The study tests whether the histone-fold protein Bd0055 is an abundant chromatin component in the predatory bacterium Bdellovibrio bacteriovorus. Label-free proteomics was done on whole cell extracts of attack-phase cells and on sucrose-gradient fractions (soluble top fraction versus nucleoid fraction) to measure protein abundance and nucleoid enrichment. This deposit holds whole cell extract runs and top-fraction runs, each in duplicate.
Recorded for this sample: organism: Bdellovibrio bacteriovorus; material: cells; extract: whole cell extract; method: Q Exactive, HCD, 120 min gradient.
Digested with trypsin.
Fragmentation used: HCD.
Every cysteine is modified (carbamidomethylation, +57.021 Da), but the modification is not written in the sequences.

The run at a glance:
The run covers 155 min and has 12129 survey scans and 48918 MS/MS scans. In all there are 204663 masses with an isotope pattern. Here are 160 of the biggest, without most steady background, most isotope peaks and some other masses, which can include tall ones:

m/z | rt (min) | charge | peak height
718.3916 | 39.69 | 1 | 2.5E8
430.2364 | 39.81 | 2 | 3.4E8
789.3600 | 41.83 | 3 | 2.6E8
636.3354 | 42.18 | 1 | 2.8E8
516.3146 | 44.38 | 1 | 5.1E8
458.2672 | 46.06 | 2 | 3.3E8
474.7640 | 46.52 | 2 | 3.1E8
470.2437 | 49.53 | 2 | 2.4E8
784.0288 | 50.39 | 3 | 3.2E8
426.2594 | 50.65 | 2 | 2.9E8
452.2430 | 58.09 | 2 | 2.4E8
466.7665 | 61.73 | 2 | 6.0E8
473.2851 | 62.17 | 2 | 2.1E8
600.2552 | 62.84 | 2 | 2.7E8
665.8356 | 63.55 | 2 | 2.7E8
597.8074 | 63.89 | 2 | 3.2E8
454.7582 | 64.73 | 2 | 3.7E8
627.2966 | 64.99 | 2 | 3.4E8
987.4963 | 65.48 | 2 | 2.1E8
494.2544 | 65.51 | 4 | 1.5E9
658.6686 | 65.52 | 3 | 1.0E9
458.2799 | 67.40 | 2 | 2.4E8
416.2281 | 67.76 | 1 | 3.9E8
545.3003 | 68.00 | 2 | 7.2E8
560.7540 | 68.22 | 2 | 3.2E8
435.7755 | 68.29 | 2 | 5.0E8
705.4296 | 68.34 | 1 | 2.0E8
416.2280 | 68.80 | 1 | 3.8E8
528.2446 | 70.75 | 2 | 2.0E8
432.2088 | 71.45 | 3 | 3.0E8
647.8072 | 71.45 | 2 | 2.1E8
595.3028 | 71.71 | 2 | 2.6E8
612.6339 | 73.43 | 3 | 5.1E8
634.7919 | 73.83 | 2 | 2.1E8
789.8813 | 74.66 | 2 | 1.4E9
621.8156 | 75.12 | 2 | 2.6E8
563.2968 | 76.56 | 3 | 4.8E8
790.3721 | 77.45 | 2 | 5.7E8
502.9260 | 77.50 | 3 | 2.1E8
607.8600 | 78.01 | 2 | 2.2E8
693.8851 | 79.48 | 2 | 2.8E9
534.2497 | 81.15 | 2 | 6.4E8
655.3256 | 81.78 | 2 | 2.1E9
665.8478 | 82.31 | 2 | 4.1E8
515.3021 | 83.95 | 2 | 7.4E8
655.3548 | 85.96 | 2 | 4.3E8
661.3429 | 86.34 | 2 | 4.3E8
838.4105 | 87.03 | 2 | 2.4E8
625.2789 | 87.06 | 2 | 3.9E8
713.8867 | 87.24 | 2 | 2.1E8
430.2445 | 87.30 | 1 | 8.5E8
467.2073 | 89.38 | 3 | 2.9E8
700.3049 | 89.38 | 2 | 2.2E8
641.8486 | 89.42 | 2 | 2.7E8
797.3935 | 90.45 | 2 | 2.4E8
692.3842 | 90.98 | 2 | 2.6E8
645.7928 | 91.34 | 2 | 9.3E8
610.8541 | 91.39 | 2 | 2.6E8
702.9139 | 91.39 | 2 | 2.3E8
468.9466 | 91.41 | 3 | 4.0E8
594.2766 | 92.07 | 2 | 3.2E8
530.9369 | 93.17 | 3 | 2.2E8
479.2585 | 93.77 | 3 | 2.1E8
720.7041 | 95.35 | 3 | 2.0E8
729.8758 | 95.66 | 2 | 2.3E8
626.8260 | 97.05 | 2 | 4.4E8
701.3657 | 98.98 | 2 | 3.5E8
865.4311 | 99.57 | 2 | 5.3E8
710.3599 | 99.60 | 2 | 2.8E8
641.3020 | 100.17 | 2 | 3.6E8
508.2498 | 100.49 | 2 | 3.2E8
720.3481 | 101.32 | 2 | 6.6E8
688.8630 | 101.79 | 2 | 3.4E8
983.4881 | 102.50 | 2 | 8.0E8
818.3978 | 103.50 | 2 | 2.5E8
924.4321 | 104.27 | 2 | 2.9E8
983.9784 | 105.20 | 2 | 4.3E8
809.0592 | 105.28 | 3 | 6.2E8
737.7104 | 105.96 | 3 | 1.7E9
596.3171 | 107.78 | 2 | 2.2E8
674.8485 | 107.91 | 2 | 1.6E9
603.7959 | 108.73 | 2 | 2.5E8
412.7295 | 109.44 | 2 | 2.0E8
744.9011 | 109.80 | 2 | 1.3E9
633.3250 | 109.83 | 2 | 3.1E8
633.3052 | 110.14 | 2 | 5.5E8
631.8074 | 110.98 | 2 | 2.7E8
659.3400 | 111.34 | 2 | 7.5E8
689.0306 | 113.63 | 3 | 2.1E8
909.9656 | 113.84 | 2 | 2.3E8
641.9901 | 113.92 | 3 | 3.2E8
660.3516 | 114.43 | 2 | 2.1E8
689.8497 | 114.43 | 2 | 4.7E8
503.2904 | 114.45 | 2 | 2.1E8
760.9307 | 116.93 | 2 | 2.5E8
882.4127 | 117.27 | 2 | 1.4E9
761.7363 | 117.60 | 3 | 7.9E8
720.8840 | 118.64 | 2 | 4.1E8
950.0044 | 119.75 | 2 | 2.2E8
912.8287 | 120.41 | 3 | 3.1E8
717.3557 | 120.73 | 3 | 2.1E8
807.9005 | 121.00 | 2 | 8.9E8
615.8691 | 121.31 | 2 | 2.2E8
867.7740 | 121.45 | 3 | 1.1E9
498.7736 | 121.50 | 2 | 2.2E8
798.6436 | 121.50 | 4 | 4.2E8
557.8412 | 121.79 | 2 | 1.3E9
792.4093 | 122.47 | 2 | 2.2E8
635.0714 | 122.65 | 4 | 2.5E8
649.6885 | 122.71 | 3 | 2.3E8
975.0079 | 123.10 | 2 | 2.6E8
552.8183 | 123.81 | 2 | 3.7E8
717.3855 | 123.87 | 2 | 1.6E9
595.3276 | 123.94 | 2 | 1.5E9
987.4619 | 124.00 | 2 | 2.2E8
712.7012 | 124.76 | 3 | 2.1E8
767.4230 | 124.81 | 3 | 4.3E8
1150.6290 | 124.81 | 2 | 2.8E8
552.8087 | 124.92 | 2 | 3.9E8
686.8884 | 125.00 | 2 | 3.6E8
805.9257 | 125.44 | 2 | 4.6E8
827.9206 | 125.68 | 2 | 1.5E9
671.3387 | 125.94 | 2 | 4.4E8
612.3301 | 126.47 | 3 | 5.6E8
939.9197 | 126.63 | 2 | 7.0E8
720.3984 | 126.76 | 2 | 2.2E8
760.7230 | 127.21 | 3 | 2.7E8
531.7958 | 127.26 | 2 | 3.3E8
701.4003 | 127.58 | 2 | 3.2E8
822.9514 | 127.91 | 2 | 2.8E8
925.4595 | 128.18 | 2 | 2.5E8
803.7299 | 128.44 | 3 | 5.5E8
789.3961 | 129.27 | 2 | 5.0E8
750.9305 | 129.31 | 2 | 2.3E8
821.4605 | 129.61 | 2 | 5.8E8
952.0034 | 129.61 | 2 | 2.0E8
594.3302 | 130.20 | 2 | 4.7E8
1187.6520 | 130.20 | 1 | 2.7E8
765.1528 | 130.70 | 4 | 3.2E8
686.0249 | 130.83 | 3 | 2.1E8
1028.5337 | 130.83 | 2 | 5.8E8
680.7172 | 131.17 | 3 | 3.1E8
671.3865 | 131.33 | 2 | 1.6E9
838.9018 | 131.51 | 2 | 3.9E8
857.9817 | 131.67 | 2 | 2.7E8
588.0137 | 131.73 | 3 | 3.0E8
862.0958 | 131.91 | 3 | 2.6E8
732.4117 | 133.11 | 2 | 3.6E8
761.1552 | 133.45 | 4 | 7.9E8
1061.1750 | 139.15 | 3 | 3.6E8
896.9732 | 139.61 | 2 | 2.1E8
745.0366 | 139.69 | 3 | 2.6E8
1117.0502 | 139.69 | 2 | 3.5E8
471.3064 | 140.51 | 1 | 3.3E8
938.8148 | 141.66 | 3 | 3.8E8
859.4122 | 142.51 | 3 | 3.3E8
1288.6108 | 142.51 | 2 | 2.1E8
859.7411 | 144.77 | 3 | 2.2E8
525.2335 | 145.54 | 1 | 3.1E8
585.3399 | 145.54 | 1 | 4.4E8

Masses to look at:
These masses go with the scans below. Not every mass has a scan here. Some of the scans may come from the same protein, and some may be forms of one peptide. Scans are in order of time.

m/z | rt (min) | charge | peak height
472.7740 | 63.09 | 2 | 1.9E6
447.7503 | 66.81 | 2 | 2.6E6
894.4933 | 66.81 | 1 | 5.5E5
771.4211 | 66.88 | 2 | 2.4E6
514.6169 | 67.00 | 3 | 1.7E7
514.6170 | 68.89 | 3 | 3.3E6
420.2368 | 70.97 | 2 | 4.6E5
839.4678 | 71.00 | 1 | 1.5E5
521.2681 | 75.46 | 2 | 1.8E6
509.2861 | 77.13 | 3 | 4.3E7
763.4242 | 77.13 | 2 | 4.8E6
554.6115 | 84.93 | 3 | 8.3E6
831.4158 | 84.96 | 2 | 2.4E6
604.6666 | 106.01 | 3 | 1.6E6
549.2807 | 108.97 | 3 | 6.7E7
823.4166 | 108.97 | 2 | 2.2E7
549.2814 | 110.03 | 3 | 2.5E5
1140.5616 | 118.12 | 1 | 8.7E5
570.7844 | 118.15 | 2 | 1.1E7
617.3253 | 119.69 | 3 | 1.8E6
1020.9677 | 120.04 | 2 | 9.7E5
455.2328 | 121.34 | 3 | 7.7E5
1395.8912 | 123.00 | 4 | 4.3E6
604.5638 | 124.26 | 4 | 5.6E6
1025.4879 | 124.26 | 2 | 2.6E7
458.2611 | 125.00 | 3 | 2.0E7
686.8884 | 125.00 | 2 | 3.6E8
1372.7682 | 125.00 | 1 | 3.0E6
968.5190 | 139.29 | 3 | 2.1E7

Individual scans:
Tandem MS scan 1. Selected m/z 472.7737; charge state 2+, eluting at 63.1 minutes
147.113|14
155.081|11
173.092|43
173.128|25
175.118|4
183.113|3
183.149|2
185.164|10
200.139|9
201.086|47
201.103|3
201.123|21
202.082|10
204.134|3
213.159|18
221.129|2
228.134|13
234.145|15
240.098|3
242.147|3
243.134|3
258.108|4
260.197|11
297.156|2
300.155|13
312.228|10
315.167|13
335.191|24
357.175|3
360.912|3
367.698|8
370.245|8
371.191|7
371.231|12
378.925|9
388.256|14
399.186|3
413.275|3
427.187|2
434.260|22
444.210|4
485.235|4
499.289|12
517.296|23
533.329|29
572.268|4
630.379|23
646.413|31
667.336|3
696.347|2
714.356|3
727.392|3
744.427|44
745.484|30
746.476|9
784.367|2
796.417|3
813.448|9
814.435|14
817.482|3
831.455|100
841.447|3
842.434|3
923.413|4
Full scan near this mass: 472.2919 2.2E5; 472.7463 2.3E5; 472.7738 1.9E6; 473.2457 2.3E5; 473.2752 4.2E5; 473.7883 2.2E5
Fragment ions: 147.113 (y1); 173.128 (a2); 183.113 (b2-H2O); 200.139 (int NL-CO); 201.123 (b2); 202.082 (int SN); 228.134 (int NL); 240.098 (int EQ-H2O); 242.147 (int QL); 243.134 (int LE); 258.108 (int EQ); 260.197 (y2); 297.156 (b3-H2O); 315.167 (b3); 357.175 (int NLE); 370.245 (y3-H2O); 371.191 (int LEQ); 371.231 (y3-NH3); 388.256 (y3); 444.210 (int SNLE); 485.235 (int NLEQ); 499.289 (y4-H2O); 517.296 (y4); 630.379 (y5); 667.336 (b6-H2O); 727.392 (y6-NH3); 744.427 (y6); 813.448 (y7-H2O); 814.435 (y7-NH3); 831.455 (y7)
Proposed sequence: ISNLEQLK, 99%
From: Solute-binding protein family 3/N-terminal domain-containing protein (Bd1343, Q6MNB6)
Likely also present: AEVLVVTSK (2+, m/z 473.28): 201.086 (b2); 234.145 (y2); 300.155 (b3); 335.191 (y3); 434.260 (y4); 533.329 (y5); 646.413 (y6); 745.484 (y7)

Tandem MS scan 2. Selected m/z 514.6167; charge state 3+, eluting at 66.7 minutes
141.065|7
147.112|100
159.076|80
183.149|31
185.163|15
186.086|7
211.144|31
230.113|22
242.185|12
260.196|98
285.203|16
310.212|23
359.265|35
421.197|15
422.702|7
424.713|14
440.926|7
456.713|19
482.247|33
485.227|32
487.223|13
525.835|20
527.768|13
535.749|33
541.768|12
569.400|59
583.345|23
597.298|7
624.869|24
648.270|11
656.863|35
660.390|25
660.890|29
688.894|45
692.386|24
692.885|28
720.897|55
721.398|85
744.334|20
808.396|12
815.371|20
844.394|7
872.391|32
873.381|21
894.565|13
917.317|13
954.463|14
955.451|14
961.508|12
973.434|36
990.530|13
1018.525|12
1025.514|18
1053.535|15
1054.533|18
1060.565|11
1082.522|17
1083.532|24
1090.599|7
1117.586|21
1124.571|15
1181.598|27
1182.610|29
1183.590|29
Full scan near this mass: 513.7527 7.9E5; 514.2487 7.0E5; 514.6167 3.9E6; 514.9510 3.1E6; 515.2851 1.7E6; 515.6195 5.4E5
Fragment ions: 141.065 (b2-H2O); 147.112 (y1); 159.076 (b2); 183.149 (int PI-CO); 211.144 (int PI); 230.113 (b3); 242.185 (y2-H2O); 260.196 (y2); 285.203 (y5²⁺); 310.212 (int PIV); 359.265 (y3); 422.702 (b8²⁺); 487.223 (b9²⁺); 525.835 (y9²⁺); 535.749 (b10²⁺); 569.400 (y5); 583.345 (y10²⁺); 624.869 (y11-CH4SO²⁺); 648.270 (b6); 656.863 (y11²⁺); 660.390 (y12-CH4SO²⁺); 660.890 (y12-CH4SO²⁺ 13C); 688.894 (y13-CH4SO²⁺); 692.386 (y12²⁺); 692.885 (y12²⁺ 13C); 720.897 (y13²⁺); 721.398 (y13²⁺ 13C); 844.394 (b8); 894.565 (y8); 973.434 (b9)
Proposed sequence: TGAM(ox)DRPVEPIVIK, 99%
From: Peptidyl-prolyl cis-trans isomerase (ppiA, Q6MRB4)

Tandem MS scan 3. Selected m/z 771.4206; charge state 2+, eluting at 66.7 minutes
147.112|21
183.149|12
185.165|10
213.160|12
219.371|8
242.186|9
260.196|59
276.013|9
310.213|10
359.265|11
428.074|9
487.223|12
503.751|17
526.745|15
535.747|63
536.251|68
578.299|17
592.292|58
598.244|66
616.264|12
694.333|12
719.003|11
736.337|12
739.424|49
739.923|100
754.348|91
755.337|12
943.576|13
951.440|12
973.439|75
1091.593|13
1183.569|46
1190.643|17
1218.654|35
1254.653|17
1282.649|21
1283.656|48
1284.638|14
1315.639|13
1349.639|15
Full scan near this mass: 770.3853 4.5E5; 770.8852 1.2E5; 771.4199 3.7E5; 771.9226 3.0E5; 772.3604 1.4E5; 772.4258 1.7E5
The same neutral mass as scan 2, at another charge and at about the same time. Shared peaks include scan 2's b9, b9²⁺, b10²⁺, y1, y2 and y3.
Fragment ions: 147.112 (y1); 242.186 (y2-H2O); 260.196 (y2); 310.213 (int PIV); 359.265 (y3); 487.223 (b9²⁺); 526.745 (b10-H2O²⁺); 535.747 (b10²⁺); 536.251 (b10²⁺ 13C); 592.292 (b11²⁺); 739.424 (prec-CH4SO²⁺); 973.439 (b9); 1183.569 (b11); 1254.653 (a12); 1282.649 (b12)
Proposed sequence: TGAM(ox)DRPVEPIVIK, 90%
From: Peptidyl-prolyl cis-trans isomerase (ppiA, Q6MRB4)

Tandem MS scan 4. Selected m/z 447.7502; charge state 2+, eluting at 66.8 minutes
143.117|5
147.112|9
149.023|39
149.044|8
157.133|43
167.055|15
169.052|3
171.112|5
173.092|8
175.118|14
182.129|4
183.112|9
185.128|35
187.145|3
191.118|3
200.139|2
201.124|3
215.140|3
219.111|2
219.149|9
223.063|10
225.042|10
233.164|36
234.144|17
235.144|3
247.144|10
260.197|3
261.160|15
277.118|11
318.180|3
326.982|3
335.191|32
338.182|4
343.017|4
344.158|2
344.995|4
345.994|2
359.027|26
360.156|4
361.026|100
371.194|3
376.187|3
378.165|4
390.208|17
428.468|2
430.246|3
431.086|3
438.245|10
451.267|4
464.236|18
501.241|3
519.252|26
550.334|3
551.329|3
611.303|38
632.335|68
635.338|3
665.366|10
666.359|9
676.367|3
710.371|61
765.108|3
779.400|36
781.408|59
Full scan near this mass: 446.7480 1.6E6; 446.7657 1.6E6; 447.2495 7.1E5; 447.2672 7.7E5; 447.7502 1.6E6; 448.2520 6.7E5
Fragment ions: 147.112 (y1); 157.133 (a2); 185.128 (b2); 234.144 (y2); 318.180 (int AVF); 335.191 (y3); 360.156 (int FET-H2O); 376.187 (int VFE); 378.165 (int FET); 464.236 (y4); 611.303 (y5); 710.371 (y6); 781.408 (y7)
Proposed sequence: IAVFETSK, 99%
From: Peptidyl-prolyl cis-trans isomerase (ppiA, Q6MRB4)

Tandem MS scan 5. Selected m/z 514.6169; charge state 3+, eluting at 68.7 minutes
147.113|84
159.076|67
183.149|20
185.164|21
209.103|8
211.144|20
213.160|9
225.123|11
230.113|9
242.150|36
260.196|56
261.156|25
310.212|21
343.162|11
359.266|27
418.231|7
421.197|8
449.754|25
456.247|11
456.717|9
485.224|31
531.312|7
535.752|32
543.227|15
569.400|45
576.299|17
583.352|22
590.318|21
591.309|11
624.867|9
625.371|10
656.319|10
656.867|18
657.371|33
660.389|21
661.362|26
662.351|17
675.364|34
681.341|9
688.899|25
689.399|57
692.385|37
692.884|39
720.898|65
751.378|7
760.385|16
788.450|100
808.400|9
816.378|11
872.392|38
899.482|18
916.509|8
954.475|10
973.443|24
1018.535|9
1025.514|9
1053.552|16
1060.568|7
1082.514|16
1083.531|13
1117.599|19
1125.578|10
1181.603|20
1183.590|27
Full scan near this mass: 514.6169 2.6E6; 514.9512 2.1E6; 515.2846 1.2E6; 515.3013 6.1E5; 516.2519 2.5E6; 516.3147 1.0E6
Same precursor as scan 2, but 2 min later. Shared peaks include scan 2's y1, y2, y3, y5, y10²⁺, y11²⁺, y12²⁺ and y13²⁺.
Fragment ions: 147.113 (y1); 159.076 (b2); 230.113 (b3); 260.196 (y2); 310.212 (int PIV); 359.266 (y3); 535.752 (b10²⁺); 569.400 (y5); 583.352 (y10²⁺); 624.867 (y11-CH4SO²⁺); 625.371 (y11-CH4SO²⁺ 13C); 656.867 (y11²⁺); 660.389 (y12-CH4SO²⁺); 688.899 (y13-CH4SO²⁺); 692.385 (y12²⁺); 692.884 (y12²⁺ 13C); 720.898 (y13²⁺); 973.443 (b9); 1183.590 (b11)
Proposed sequence: TGAM(ox)DRPVEPIVIK, 99%
From: Peptidyl-prolyl cis-trans isomerase (ppiA, Q6MRB4)

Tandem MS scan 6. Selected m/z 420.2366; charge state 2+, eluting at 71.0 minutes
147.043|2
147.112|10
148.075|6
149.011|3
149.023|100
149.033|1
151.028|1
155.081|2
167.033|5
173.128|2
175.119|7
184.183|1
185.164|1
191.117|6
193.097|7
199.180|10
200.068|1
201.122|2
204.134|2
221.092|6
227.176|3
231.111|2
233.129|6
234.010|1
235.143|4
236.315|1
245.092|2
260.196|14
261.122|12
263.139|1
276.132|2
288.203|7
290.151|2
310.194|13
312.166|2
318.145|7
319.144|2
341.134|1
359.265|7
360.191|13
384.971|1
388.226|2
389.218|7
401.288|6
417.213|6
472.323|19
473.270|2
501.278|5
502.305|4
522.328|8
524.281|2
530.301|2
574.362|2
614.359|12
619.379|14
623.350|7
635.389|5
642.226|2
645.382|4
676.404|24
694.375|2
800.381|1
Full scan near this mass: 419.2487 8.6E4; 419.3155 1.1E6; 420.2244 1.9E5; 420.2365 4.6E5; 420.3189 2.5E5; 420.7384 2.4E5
Fragment ions: 147.112 (y1); 193.097 (a2); 221.092 (b2); 260.196 (y2); 290.151 (a3); 310.194 (y5²⁺); 318.145 (b3); 359.265 (y3); 360.191 (int PYV); 417.213 (int GPYV); 522.328 (y4); 619.379 (y5); 676.404 (y6)
Proposed sequence: YGPYVLK, 99%
From: Solute-binding protein family 3/N-terminal domain-containing protein (Bd1343, Q6MNB6)

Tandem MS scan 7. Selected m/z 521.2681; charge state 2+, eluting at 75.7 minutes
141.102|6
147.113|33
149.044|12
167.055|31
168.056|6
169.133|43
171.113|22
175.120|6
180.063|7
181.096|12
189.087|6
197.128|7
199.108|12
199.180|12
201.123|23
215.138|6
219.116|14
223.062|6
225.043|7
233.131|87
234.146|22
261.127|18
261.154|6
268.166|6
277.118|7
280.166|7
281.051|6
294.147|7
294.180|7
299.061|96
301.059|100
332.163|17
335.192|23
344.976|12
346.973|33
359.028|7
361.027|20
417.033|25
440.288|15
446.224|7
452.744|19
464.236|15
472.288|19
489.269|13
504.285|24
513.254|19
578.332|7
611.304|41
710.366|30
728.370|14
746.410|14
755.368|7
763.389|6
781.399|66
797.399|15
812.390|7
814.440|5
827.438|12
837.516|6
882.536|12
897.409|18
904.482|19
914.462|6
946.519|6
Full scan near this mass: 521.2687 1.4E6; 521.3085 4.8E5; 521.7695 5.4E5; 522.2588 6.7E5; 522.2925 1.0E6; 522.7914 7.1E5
Relative to scan 4, the neutral mass is about 147.04 Da heavier. Recurring here: that scan's y1, y2, y3, y4, y5 and y6. Shifted by that mass: that scan's b2 to 332.163 (b3 here).
Fragment ions: 147.113 (y1); 197.128 (b2-CH4SO); 233.131 (a2); 234.146 (y2); 261.127 (b2); 268.166 (b3-CH4SO); 332.163 (b3); 335.192 (y3); 446.224 (y4-H2O); 464.236 (y4); 489.269 (prec-CH4SO²⁺); 611.304 (y5); 710.366 (y6)
Proposed sequence: M(ox)IAVFETSK, 99%
From: Peptidyl-prolyl cis-trans isomerase (ppiA, Q6MRB4)

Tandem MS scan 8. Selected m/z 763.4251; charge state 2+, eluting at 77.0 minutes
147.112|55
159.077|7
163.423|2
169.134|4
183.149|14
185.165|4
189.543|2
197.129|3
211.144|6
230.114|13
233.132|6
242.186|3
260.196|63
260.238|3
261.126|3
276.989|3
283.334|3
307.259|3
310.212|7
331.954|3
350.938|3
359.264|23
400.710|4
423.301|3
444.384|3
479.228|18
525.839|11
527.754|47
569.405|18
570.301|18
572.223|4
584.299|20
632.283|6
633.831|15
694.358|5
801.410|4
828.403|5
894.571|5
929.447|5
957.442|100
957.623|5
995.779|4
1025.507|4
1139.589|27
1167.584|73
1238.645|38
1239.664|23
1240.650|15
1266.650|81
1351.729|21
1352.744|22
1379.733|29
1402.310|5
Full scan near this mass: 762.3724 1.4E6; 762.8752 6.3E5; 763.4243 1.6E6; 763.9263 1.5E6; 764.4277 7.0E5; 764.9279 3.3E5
Compared with scan 3, this peptide measures about 15.99 Da lighter. The peaks in common include that scan's y1, y2 and y3. Shifted by that mass, divided by the ion's charge: scan 3's b9 to 957.442, b9²⁺ to 479.228, b10²⁺ to 527.754, b11 to 1167.584, b11²⁺ to 584.299.
Fragment ions: 147.112 (y1); 159.077 (b2); 169.134 (int PV-CO); 183.149 (int PI-CO); 197.129 (int PV); 211.144 (int PI); 230.114 (b3); 242.186 (y2-H2O); 260.196 (y2); 310.212 (int PIV); 359.264 (y3); 423.301 (int PIVI); 479.228 (b9²⁺); 525.839 (y9²⁺); 527.754 (b10²⁺); 569.405 (y5); 584.299 (b11²⁺); 632.283 (b6); 633.831 (b12²⁺); 828.403 (b8); 894.571 (y8); 929.447 (a9); 957.442 (b9); 1139.589 (a11); 1167.584 (b11); 1266.650 (b12); 1379.733 (b13)
Proposed sequence: TGAMDRPVEPIVIK, 99%
From: Peptidyl-prolyl cis-trans isomerase (ppiA, Q6MRB4)

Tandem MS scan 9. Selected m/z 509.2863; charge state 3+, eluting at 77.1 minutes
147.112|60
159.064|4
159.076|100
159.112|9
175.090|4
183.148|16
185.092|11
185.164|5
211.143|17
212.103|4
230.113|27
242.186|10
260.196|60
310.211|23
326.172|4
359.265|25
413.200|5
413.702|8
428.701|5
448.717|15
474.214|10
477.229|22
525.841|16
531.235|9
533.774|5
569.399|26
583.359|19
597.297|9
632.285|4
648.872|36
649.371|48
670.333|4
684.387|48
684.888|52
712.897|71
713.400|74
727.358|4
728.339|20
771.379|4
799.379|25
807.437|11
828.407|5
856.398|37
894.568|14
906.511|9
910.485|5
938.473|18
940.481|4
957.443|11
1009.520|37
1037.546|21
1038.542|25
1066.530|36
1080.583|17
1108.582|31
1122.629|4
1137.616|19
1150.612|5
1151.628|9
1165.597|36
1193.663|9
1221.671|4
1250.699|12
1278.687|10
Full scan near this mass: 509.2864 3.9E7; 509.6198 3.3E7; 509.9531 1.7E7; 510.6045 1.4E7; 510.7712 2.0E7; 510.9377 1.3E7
The same neutral mass as scan 8, in a different charge state and at about the same time. Shared peaks include scan 8's b8, b9, y1, y2, y3, y5, y8 and y9²⁺.
Fragment ions: 147.112 (y1); 159.076 (b2); 183.148 (int PI-CO); 211.143 (int PI); 212.103 (b3-H2O); 230.113 (b3); 242.186 (y2-H2O); 260.196 (y2); 310.211 (int PIV); 326.172 (int PVE); 359.265 (y3); 474.214 (int AMDR); 525.841 (y9²⁺); 569.399 (y5); 583.359 (y10²⁺); 632.285 (b6); 648.872 (y11²⁺); 649.371 (y11²⁺ 13C); 684.387 (y12²⁺); 684.888 (y12²⁺ 13C); 712.897 (y13²⁺); 713.400 (y13²⁺ 13C); 828.407 (b8); 894.568 (y8); 957.443 (b9)
Proposed sequence: TGAMDRPVEPIVIK, 99%
From: Peptidyl-prolyl cis-trans isomerase (ppiA, Q6MRB4)

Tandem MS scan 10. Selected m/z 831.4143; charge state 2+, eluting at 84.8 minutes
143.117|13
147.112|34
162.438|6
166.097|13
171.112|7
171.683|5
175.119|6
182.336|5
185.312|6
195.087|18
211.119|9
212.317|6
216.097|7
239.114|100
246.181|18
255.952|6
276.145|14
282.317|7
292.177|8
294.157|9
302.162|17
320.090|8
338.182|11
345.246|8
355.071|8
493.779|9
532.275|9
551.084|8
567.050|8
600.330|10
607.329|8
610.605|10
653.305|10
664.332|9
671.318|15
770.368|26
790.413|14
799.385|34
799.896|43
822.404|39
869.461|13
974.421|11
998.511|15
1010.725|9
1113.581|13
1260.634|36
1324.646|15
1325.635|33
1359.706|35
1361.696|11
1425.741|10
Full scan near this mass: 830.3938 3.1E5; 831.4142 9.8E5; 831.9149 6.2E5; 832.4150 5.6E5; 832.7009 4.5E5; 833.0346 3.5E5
Fragment ions: 147.112 (y1); 211.119 (a2); 239.114 (b2); 246.181 (y2); 320.090 (int GM(ox)D); 338.182 (b3); 345.246 (y3); 600.330 (y6-CH4SO); 653.305 (b6-H2O); 664.332 (y6); 671.318 (b6); 770.368 (b7); 822.404 (prec-H2O²⁺); 869.461 (b8); 1113.581 (y11-CH4SO); 1324.646 (y12); 1359.706 (y13-CH4SO)
Proposed sequence: HTVFGEVVEGM(ox)DVVK, 99%
From: Peptidyl-prolyl cis-trans isomerase (ppiA, Q6MRB4)

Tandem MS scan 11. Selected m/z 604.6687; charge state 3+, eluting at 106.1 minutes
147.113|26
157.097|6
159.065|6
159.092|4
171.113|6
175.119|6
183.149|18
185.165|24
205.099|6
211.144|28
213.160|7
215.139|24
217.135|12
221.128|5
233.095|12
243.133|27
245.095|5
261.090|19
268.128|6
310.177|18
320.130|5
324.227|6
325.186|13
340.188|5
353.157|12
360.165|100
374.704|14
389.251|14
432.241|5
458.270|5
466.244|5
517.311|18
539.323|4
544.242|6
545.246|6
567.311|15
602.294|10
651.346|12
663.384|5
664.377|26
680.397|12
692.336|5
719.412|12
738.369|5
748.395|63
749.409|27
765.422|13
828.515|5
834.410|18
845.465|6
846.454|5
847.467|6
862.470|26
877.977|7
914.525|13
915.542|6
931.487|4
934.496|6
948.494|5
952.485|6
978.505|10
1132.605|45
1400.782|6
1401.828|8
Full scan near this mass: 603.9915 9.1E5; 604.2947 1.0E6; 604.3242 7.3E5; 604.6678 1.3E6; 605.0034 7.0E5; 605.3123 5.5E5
Fragment ions: 147.113 (y1); 215.139 (a2); 243.133 (b2); 324.227 (int PLL); 325.186 (int NPL); 374.704 (y6²⁺); 389.251 (y3); 539.323 (a5); 567.311 (b5); 602.294 (int PFDNK); 651.346 (y5); 680.397 (b6); 719.412 (y13-H2O²⁺); 748.395 (y6); 847.467 (y7); 934.496 (y8); 948.494 (b9-NH3); 1132.605 (y10)
Proposed sequence: IENPLLPTSVPFDNKK, 99%
From: Solute-binding protein family 3/N-terminal domain-containing protein (Bd1343, Q6MNB6)

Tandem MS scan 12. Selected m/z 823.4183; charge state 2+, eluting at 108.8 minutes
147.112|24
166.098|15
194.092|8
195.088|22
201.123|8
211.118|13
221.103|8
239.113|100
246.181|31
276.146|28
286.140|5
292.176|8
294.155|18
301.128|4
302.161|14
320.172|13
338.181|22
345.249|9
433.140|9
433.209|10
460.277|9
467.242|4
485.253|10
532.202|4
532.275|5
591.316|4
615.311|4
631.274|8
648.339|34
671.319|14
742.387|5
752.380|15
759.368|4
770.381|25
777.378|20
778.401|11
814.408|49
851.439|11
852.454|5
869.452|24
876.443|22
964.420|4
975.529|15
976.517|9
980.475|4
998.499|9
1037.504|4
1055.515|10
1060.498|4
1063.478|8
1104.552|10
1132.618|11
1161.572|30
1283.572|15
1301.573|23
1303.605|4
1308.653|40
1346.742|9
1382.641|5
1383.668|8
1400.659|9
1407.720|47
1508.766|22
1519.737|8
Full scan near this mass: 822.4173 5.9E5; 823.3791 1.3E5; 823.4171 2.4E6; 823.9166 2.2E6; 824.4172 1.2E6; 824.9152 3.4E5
Compared with scan 10, the neutral mass is about 15.99 Da lighter. Shared peaks include scan 10's b2, b3, b6, b7, b8, y1, y2 and y3. Moved by the same mass: scan 10's y6 to 648.339, y12 to 1308.653.
Fragment ions: 147.112 (y1); 201.123 (int TV); 211.118 (a2); 221.103 (b2-H2O); 239.113 (b2); 246.181 (y2); 286.140 (int GEV); 320.172 (b3-H2O); 338.181 (b3); 345.249 (y3); 433.140 (int EGMD); 433.209 (int VFGE); 460.277 (y4); 467.242 (b4-H2O); 485.253 (b4); 591.316 (y5); 648.339 (y6); 671.319 (b6); 742.387 (a7); 752.380 (b7-H2O); 759.368 (y7-H2O); 770.381 (b7); 777.378 (y7); 814.408 (prec-H2O²⁺); 851.439 (b8-H2O); 869.452 (b8); 876.443 (y8); 975.529 (y9); 980.475 (b9-H2O); 998.499 (b9); 1037.504 (b10-H2O); 1055.515 (b10); 1104.552 (y10); 1161.572 (y11); 1283.572 (b12-H2O); 1301.573 (b12); 1308.653 (y12); 1382.641 (b13-H2O); 1400.659 (b13); 1407.720 (y13); 1508.766 (y14)
Proposed sequence: HTVFGEVVEGMDVVK, 99%
From: Peptidyl-prolyl cis-trans isomerase (ppiA, Q6MRB4)

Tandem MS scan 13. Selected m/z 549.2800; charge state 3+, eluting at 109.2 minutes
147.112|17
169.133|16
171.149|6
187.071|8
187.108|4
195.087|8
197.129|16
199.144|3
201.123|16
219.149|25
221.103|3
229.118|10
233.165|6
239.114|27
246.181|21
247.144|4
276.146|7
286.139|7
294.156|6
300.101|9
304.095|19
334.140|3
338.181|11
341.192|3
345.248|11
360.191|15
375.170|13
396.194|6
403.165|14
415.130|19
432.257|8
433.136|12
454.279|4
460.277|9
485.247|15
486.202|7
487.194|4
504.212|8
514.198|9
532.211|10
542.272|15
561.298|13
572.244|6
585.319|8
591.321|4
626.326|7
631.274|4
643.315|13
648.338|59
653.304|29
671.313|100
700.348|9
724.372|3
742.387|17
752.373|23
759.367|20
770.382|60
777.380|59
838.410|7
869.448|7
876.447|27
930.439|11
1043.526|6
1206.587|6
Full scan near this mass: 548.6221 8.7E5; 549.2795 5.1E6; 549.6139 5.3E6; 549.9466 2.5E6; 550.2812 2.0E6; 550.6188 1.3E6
The same neutral mass as scan 12, at another charge and at about the same time. Shared peaks include that scan's y1, y2, y3, y4, y5, y6, y7 and y8.
Fragment ions: 147.112 (y1); 171.149 (int VV-CO); 187.071 (int GE); 199.144 (int VV); 201.123 (int TV); 219.149 (int VF-CO); 221.103 (b2-H2O); 229.118 (int EV); 239.114 (b2); 246.181 (y2); 247.144 (int VF); 286.139 (int GEV); 304.095 (int GMD); 334.140 (int FGE); 338.181 (b3); 345.248 (y3); 403.165 (int GMDV); 433.136 (int EGMD); 460.277 (y4); 485.247 (b4); 542.272 (b5); 591.321 (y5); 643.315 (a6); 648.338 (y6); 653.304 (b6-H2O); 671.313 (b6); 742.387 (a7); 752.373 (b7-H2O); 759.367 (y7-H2O); 770.382 (b7); 777.380 (y7); 869.448 (b8); 876.447 (y8)
Proposed sequence: HTVFGEVVEGMDVVK, 99%
From: Peptidyl-prolyl cis-trans isomerase (ppiA, Q6MRB4)

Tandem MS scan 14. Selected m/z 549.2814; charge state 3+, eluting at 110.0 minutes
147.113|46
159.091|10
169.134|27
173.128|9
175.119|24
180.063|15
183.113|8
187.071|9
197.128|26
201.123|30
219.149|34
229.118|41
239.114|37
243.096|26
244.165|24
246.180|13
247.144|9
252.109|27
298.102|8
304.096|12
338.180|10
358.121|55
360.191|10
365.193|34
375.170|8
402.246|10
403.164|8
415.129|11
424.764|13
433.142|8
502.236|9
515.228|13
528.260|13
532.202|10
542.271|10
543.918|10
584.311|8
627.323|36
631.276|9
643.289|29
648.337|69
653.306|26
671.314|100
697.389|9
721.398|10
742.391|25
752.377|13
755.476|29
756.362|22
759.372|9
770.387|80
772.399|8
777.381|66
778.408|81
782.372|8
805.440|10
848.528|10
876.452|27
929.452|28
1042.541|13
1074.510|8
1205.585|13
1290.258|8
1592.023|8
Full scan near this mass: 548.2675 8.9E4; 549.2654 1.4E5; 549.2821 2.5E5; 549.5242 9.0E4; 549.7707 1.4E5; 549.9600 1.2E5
Same neutral mass as scan 12, at another charge. Shared peaks include that scan's b3, b6, b7, y1, y2, y6, y7 and y8.
Fragment ions: 147.113 (y1); 173.128 (y3²⁺); 239.114 (b2); 246.180 (y2); 304.096 (int GMD); 338.180 (b3); 403.164 (int GMDV); 528.260 (b10²⁺); 542.271 (b5); 648.337 (y6); 653.306 (b6-H2O); 671.314 (b6); 742.391 (a7); 752.377 (b7-H2O); 759.372 (y7-H2O); 770.387 (b7); 777.381 (y7); 876.452 (y8)
Proposed sequence: HTVFGEVVEGMDVVK, 99%
From: Peptidyl-prolyl cis-trans isomerase (ppiA, Q6MRB4)

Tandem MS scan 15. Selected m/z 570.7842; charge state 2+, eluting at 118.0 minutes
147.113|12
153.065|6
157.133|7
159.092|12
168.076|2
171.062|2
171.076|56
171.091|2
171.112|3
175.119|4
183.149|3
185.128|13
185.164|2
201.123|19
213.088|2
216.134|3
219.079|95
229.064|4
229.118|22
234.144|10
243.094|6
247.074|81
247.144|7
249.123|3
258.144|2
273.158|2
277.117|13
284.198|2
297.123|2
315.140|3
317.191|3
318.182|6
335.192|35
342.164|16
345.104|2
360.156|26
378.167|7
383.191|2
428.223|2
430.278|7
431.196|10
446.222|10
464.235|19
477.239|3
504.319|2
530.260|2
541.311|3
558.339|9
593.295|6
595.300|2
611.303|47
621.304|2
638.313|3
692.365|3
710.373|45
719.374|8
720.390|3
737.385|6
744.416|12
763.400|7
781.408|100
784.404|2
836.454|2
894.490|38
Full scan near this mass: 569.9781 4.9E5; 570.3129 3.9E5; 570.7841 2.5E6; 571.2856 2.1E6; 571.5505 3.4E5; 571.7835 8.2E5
Relative to scan 4, this peptide measures about 246.07 Da heavier. The peaks in common include scan 4's y1, y2, y3, y4, y5, y6 and y7. Shifted by that mass: that scan's b2 to 431.196 (b4 here).
Fragment ions: 147.113 (y1); 157.133 (int IA-CO); 171.112 (int AV); 185.128 (int IA); 216.134 (y2-H2O); 219.079 (a2); 229.064 (b2-H2O); 234.144 (y2); 247.074 (b2); 247.144 (int VF); 249.123 (int FE-CO); 277.117 (int FE); 284.198 (int IAV); 318.182 (int AVF); 335.192 (y3); 360.156 (b3); 378.167 (int FET); 431.196 (b4); 446.222 (y4-H2O); 464.235 (y4); 530.260 (b5); 593.295 (y5-H2O); 611.303 (y5); 692.365 (y6-H2O); 710.373 (y6); 763.400 (y7-H2O); 781.408 (y7); 894.490 (y8)
Proposed sequence: DMIAVFETSK, 99%
From: Peptidyl-prolyl cis-trans isomerase (ppiA, Q6MRB4)

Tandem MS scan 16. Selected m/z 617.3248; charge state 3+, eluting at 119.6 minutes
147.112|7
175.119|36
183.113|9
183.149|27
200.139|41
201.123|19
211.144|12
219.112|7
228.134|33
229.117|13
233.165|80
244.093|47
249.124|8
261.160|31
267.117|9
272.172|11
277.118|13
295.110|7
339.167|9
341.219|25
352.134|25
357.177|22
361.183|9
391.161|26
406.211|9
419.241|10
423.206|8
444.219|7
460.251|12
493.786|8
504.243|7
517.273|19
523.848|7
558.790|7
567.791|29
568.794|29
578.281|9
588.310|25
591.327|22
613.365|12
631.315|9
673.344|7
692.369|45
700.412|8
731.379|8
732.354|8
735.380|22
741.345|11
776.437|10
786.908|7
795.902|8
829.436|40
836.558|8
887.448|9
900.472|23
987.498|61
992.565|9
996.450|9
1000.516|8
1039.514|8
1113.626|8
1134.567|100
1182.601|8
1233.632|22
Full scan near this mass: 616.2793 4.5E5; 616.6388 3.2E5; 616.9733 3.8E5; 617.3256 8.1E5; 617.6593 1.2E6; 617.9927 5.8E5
Fragment ions: 175.119 (y1); 200.139 (int NL-CO); 219.112 (int AF); 228.134 (int NL); 233.165 (a2); 244.093 (int EN); 249.124 (int FE-CO); 261.160 (b2); 272.172 (y2); 277.118 (int FE); 339.167 (int ENL-H2O); 357.177 (int ENL); 391.161 (int FEN); 406.211 (y7-H2O²⁺); 419.241 (y3); 504.243 (b4); 558.790 (y10-H2O²⁺); 567.791 (y10²⁺); 591.327 (y5); 692.369 (y6); 786.908 (y14-NH3²⁺); 829.436 (y7); 900.472 (y8); 987.498 (y9); 1134.567 (y10); 1233.632 (y11)
Proposed sequence: IFENLVFSAHTTAFPR, 99%
From: Solute-binding protein family 3/N-terminal domain-containing protein (Bd1343, Q6MNB6)

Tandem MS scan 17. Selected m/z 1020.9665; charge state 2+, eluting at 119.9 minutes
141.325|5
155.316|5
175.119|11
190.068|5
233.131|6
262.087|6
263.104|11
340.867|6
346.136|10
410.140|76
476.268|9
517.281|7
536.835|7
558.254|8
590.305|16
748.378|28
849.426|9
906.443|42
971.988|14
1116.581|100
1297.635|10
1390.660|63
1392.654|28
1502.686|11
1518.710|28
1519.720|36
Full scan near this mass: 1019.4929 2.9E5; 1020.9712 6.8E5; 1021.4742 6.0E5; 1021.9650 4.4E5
Fragment ions: 175.119 (y1); 263.104 (b2); 410.140 (b3); 476.268 (y4); 590.305 (y6); 748.378 (y8); 849.426 (y9); 906.443 (y10); 1116.581 (y12); 1390.660 (y15); 1518.710 (y16); 1519.720 (y16 13C)
Proposed sequence: DFM(ox)IQGGCPLGTGTGGPGFR, 99%
From: Peptidyl-prolyl cis-trans isomerase (ppiA, Q6MRB4)

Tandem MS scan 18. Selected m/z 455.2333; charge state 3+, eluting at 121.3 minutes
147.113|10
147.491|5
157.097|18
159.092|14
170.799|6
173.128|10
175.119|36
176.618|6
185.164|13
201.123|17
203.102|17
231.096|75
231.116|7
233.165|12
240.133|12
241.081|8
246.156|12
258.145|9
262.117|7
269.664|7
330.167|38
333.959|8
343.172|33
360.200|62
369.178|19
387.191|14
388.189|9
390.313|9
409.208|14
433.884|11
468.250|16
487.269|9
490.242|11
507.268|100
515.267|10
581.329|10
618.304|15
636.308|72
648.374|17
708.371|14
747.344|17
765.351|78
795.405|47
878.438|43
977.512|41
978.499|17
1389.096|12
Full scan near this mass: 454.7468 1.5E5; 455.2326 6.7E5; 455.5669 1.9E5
Fragment ions: 157.097 (b2); 173.128 (int VT-CO); 175.119 (y1); 201.123 (int VT); 203.102 (int TE-CO); 231.096 (int TE); 240.133 (b3-H2O); 246.156 (y2); 258.145 (b3); 262.117 (int FN); 330.167 (int VTE); 343.172 (y3-NH3); 360.200 (y3); 369.178 (b4-H2O); 387.191 (b4); 468.250 (b5-H2O); 490.242 (y4-NH3); 507.268 (y4); 581.329 (b6-H2O); 618.304 (y5-H2O); 636.308 (y5); 747.344 (y6-H2O); 765.351 (y6); 878.438 (y7); 977.512 (y8)
Proposed sequence: GVTEVLEEFNAR, 99%
From: Solute-binding protein family 3/N-terminal domain-containing protein (Bd1343, Q6MNB6)

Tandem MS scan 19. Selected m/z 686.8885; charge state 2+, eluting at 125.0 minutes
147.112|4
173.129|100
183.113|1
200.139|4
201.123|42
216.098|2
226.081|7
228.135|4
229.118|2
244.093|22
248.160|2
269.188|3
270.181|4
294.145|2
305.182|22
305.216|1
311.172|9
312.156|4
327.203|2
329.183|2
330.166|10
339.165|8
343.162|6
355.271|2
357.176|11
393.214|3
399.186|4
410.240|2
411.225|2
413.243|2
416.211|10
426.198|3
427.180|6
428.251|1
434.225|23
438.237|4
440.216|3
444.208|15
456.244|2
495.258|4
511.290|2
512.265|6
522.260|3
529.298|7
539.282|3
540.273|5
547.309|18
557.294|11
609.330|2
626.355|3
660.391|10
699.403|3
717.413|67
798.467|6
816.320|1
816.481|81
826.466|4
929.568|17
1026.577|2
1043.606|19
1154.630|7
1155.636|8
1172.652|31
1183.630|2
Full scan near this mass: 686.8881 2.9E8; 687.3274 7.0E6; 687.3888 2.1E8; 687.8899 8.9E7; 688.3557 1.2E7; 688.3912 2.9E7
Fragment ions: 147.112 (y1); 173.129 (a2); 183.113 (b2-H2O); 200.139 (int NI-CO); 201.123 (b2); 216.098 (int EN-CO); 226.081 (int EN-H2O); 228.135 (int NI); 229.118 (int VE); 244.093 (int EN); 248.160 (y2); 270.181 (int IVG); 305.182 (y3); 312.156 (b3-H2O); 327.203 (int NIV); 330.166 (b3); 339.165 (int ENI-H2O); 343.162 (int VEN); 357.176 (int ENI); 416.211 (y4-H2O); 426.198 (b4-H2O); 427.180 (b4-NH3); 434.225 (y4); 444.208 (b4); 456.244 (int VENI); 529.298 (y5-H2O); 539.282 (b5-H2O); 547.309 (y5); 557.294 (b5); 660.391 (y6); 699.403 (y7-H2O); 717.413 (y7); 798.467 (y8-H2O); 816.481 (y8); 826.466 (b8); 929.568 (y9); 1026.577 (y10-NH3); 1043.606 (y10); 1172.652 (y11)
Proposed sequence: TVENIVGLIEGTK, 99%
From: Peptidyl-prolyl cis-trans isomerase (ppiA, Q6MRB4)

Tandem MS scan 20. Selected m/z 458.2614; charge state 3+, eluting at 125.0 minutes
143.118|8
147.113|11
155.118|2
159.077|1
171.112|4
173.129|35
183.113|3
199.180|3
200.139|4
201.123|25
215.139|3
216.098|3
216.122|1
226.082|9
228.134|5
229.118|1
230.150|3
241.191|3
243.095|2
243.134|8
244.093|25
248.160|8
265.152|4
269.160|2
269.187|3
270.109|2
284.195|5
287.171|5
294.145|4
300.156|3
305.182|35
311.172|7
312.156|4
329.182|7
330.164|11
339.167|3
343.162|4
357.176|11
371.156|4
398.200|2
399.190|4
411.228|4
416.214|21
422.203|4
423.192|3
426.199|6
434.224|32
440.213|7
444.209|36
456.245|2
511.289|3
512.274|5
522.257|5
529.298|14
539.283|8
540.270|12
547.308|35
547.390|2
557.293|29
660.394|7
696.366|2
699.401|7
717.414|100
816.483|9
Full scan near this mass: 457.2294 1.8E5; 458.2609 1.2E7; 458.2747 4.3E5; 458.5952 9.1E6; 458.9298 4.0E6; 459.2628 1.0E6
The same neutral mass as scan 19, in a different charge state and at about the same time. The peaks in common include that scan's y1, y2, y3, y4, y5, y6, y7 and y8.
Fragment ions: 143.118 (int GL-CO); 147.113 (y1); 159.077 (int GT); 171.112 (int GL); 173.129 (a2); 183.113 (b2-H2O); 200.139 (int NI-CO); 201.123 (b2); 215.139 (int IE-CO); 216.098 (int EN-CO); 226.082 (int EN-H2O); 228.134 (int NI); 229.118 (int VE); 230.150 (y2-H2O); 243.134 (int IE); 244.093 (int EN); 248.160 (y2); 265.152 (y5-H2O²⁺); 284.195 (int GLI); 287.171 (y3-H2O); 300.156 (int IEG); 305.182 (y3); 312.156 (b3-H2O); 330.164 (b3); 339.167 (int ENI-H2O); 343.162 (int VEN); 357.176 (int ENI); 416.214 (y4-H2O); 426.199 (b4-H2O); 434.224 (y4); 444.209 (b4); 456.245 (int VENI); 529.298 (y5-H2O); 539.283 (b5-H2O); 540.270 (b5-NH3); 547.308 (y5); 557.293 (b5); 660.394 (y6); 699.401 (y7-H2O); 717.414 (y7); 816.483 (y8)
Proposed sequence: TVENIVGLIEGTK, 99%
From: Peptidyl-prolyl cis-trans isomerase (ppiA, Q6MRB4)

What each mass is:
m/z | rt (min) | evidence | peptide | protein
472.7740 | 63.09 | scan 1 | ISNLEQLK | Solute-binding protein family 3/N-terminal domain-containing protein (Q6MNB6)
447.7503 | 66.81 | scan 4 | IAVFETSK | ppiA
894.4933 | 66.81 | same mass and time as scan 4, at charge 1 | IAVFETSK | ppiA
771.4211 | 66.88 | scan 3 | TGAM(ox)DRPVEPIVIK | ppiA
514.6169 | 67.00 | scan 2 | TGAM(ox)DRPVEPIVIK | ppiA
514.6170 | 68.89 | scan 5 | TGAM(ox)DRPVEPIVIK | ppiA
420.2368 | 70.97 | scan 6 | YGPYVLK | Solute-binding protein family 3/N-terminal domain-containing protein (Q6MNB6)
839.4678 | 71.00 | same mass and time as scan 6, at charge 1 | YGPYVLK | Solute-binding protein family 3/N-terminal domain-containing protein (Q6MNB6)
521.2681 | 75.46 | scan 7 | M(ox)IAVFETSK | ppiA
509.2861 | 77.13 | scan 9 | TGAMDRPVEPIVIK | ppiA
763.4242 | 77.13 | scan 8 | TGAMDRPVEPIVIK | ppiA
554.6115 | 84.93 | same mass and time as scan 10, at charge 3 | HTVFGEVVEGM(ox)DVVK | ppiA
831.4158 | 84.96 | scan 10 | HTVFGEVVEGM(ox)DVVK | ppiA
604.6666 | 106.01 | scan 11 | IENPLLPTSVPFDNKK | Solute-binding protein family 3/N-terminal domain-containing protein (Q6MNB6)
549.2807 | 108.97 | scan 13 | HTVFGEVVEGMDVVK | ppiA
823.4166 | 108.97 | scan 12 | HTVFGEVVEGMDVVK | ppiA
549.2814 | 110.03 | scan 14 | HTVFGEVVEGMDVVK | ppiA
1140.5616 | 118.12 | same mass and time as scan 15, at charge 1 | DMIAVFETSK | ppiA
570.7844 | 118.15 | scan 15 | DMIAVFETSK | ppiA
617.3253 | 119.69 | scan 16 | IFENLVFSAHTTAFPR | Solute-binding protein family 3/N-terminal domain-containing protein (Q6MNB6)
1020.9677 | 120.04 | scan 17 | DFM(ox)IQGGCPLGTGTGGPGFR | ppiA
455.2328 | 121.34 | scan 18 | GVTEVLEEFNAR | Solute-binding protein family 3/N-terminal domain-containing protein (Q6MNB6)
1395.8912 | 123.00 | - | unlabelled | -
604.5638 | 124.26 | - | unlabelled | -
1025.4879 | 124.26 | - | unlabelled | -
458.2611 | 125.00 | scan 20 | TVENIVGLIEGTK | ppiA
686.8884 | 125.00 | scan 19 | TVENIVGLIEGTK | ppiA
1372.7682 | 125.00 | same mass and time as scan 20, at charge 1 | TVENIVGLIEGTK | ppiA
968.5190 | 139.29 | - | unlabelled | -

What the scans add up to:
- Scans 1, 6, 11, 16 and 18: 5 peptides of Solute-binding protein family 3/N-terminal domain-containing protein (Bd1343, Q6MNB6). These scans cover residues 34-40, 106-113, 145-172 and 248-263 of its 270 residues.
- Scans 2, 3, 4, 5, 7, 8, 9, 10, 12, 13, 14, 15, 17, 19 and 20: 7 peptides of Peptidyl-prolyl cis-trans isomerase (ppiA, Q6MRB4). These scans cover residues 43-52, 67-79, 106-125, 171-185 and 192-205 of its 211 residues.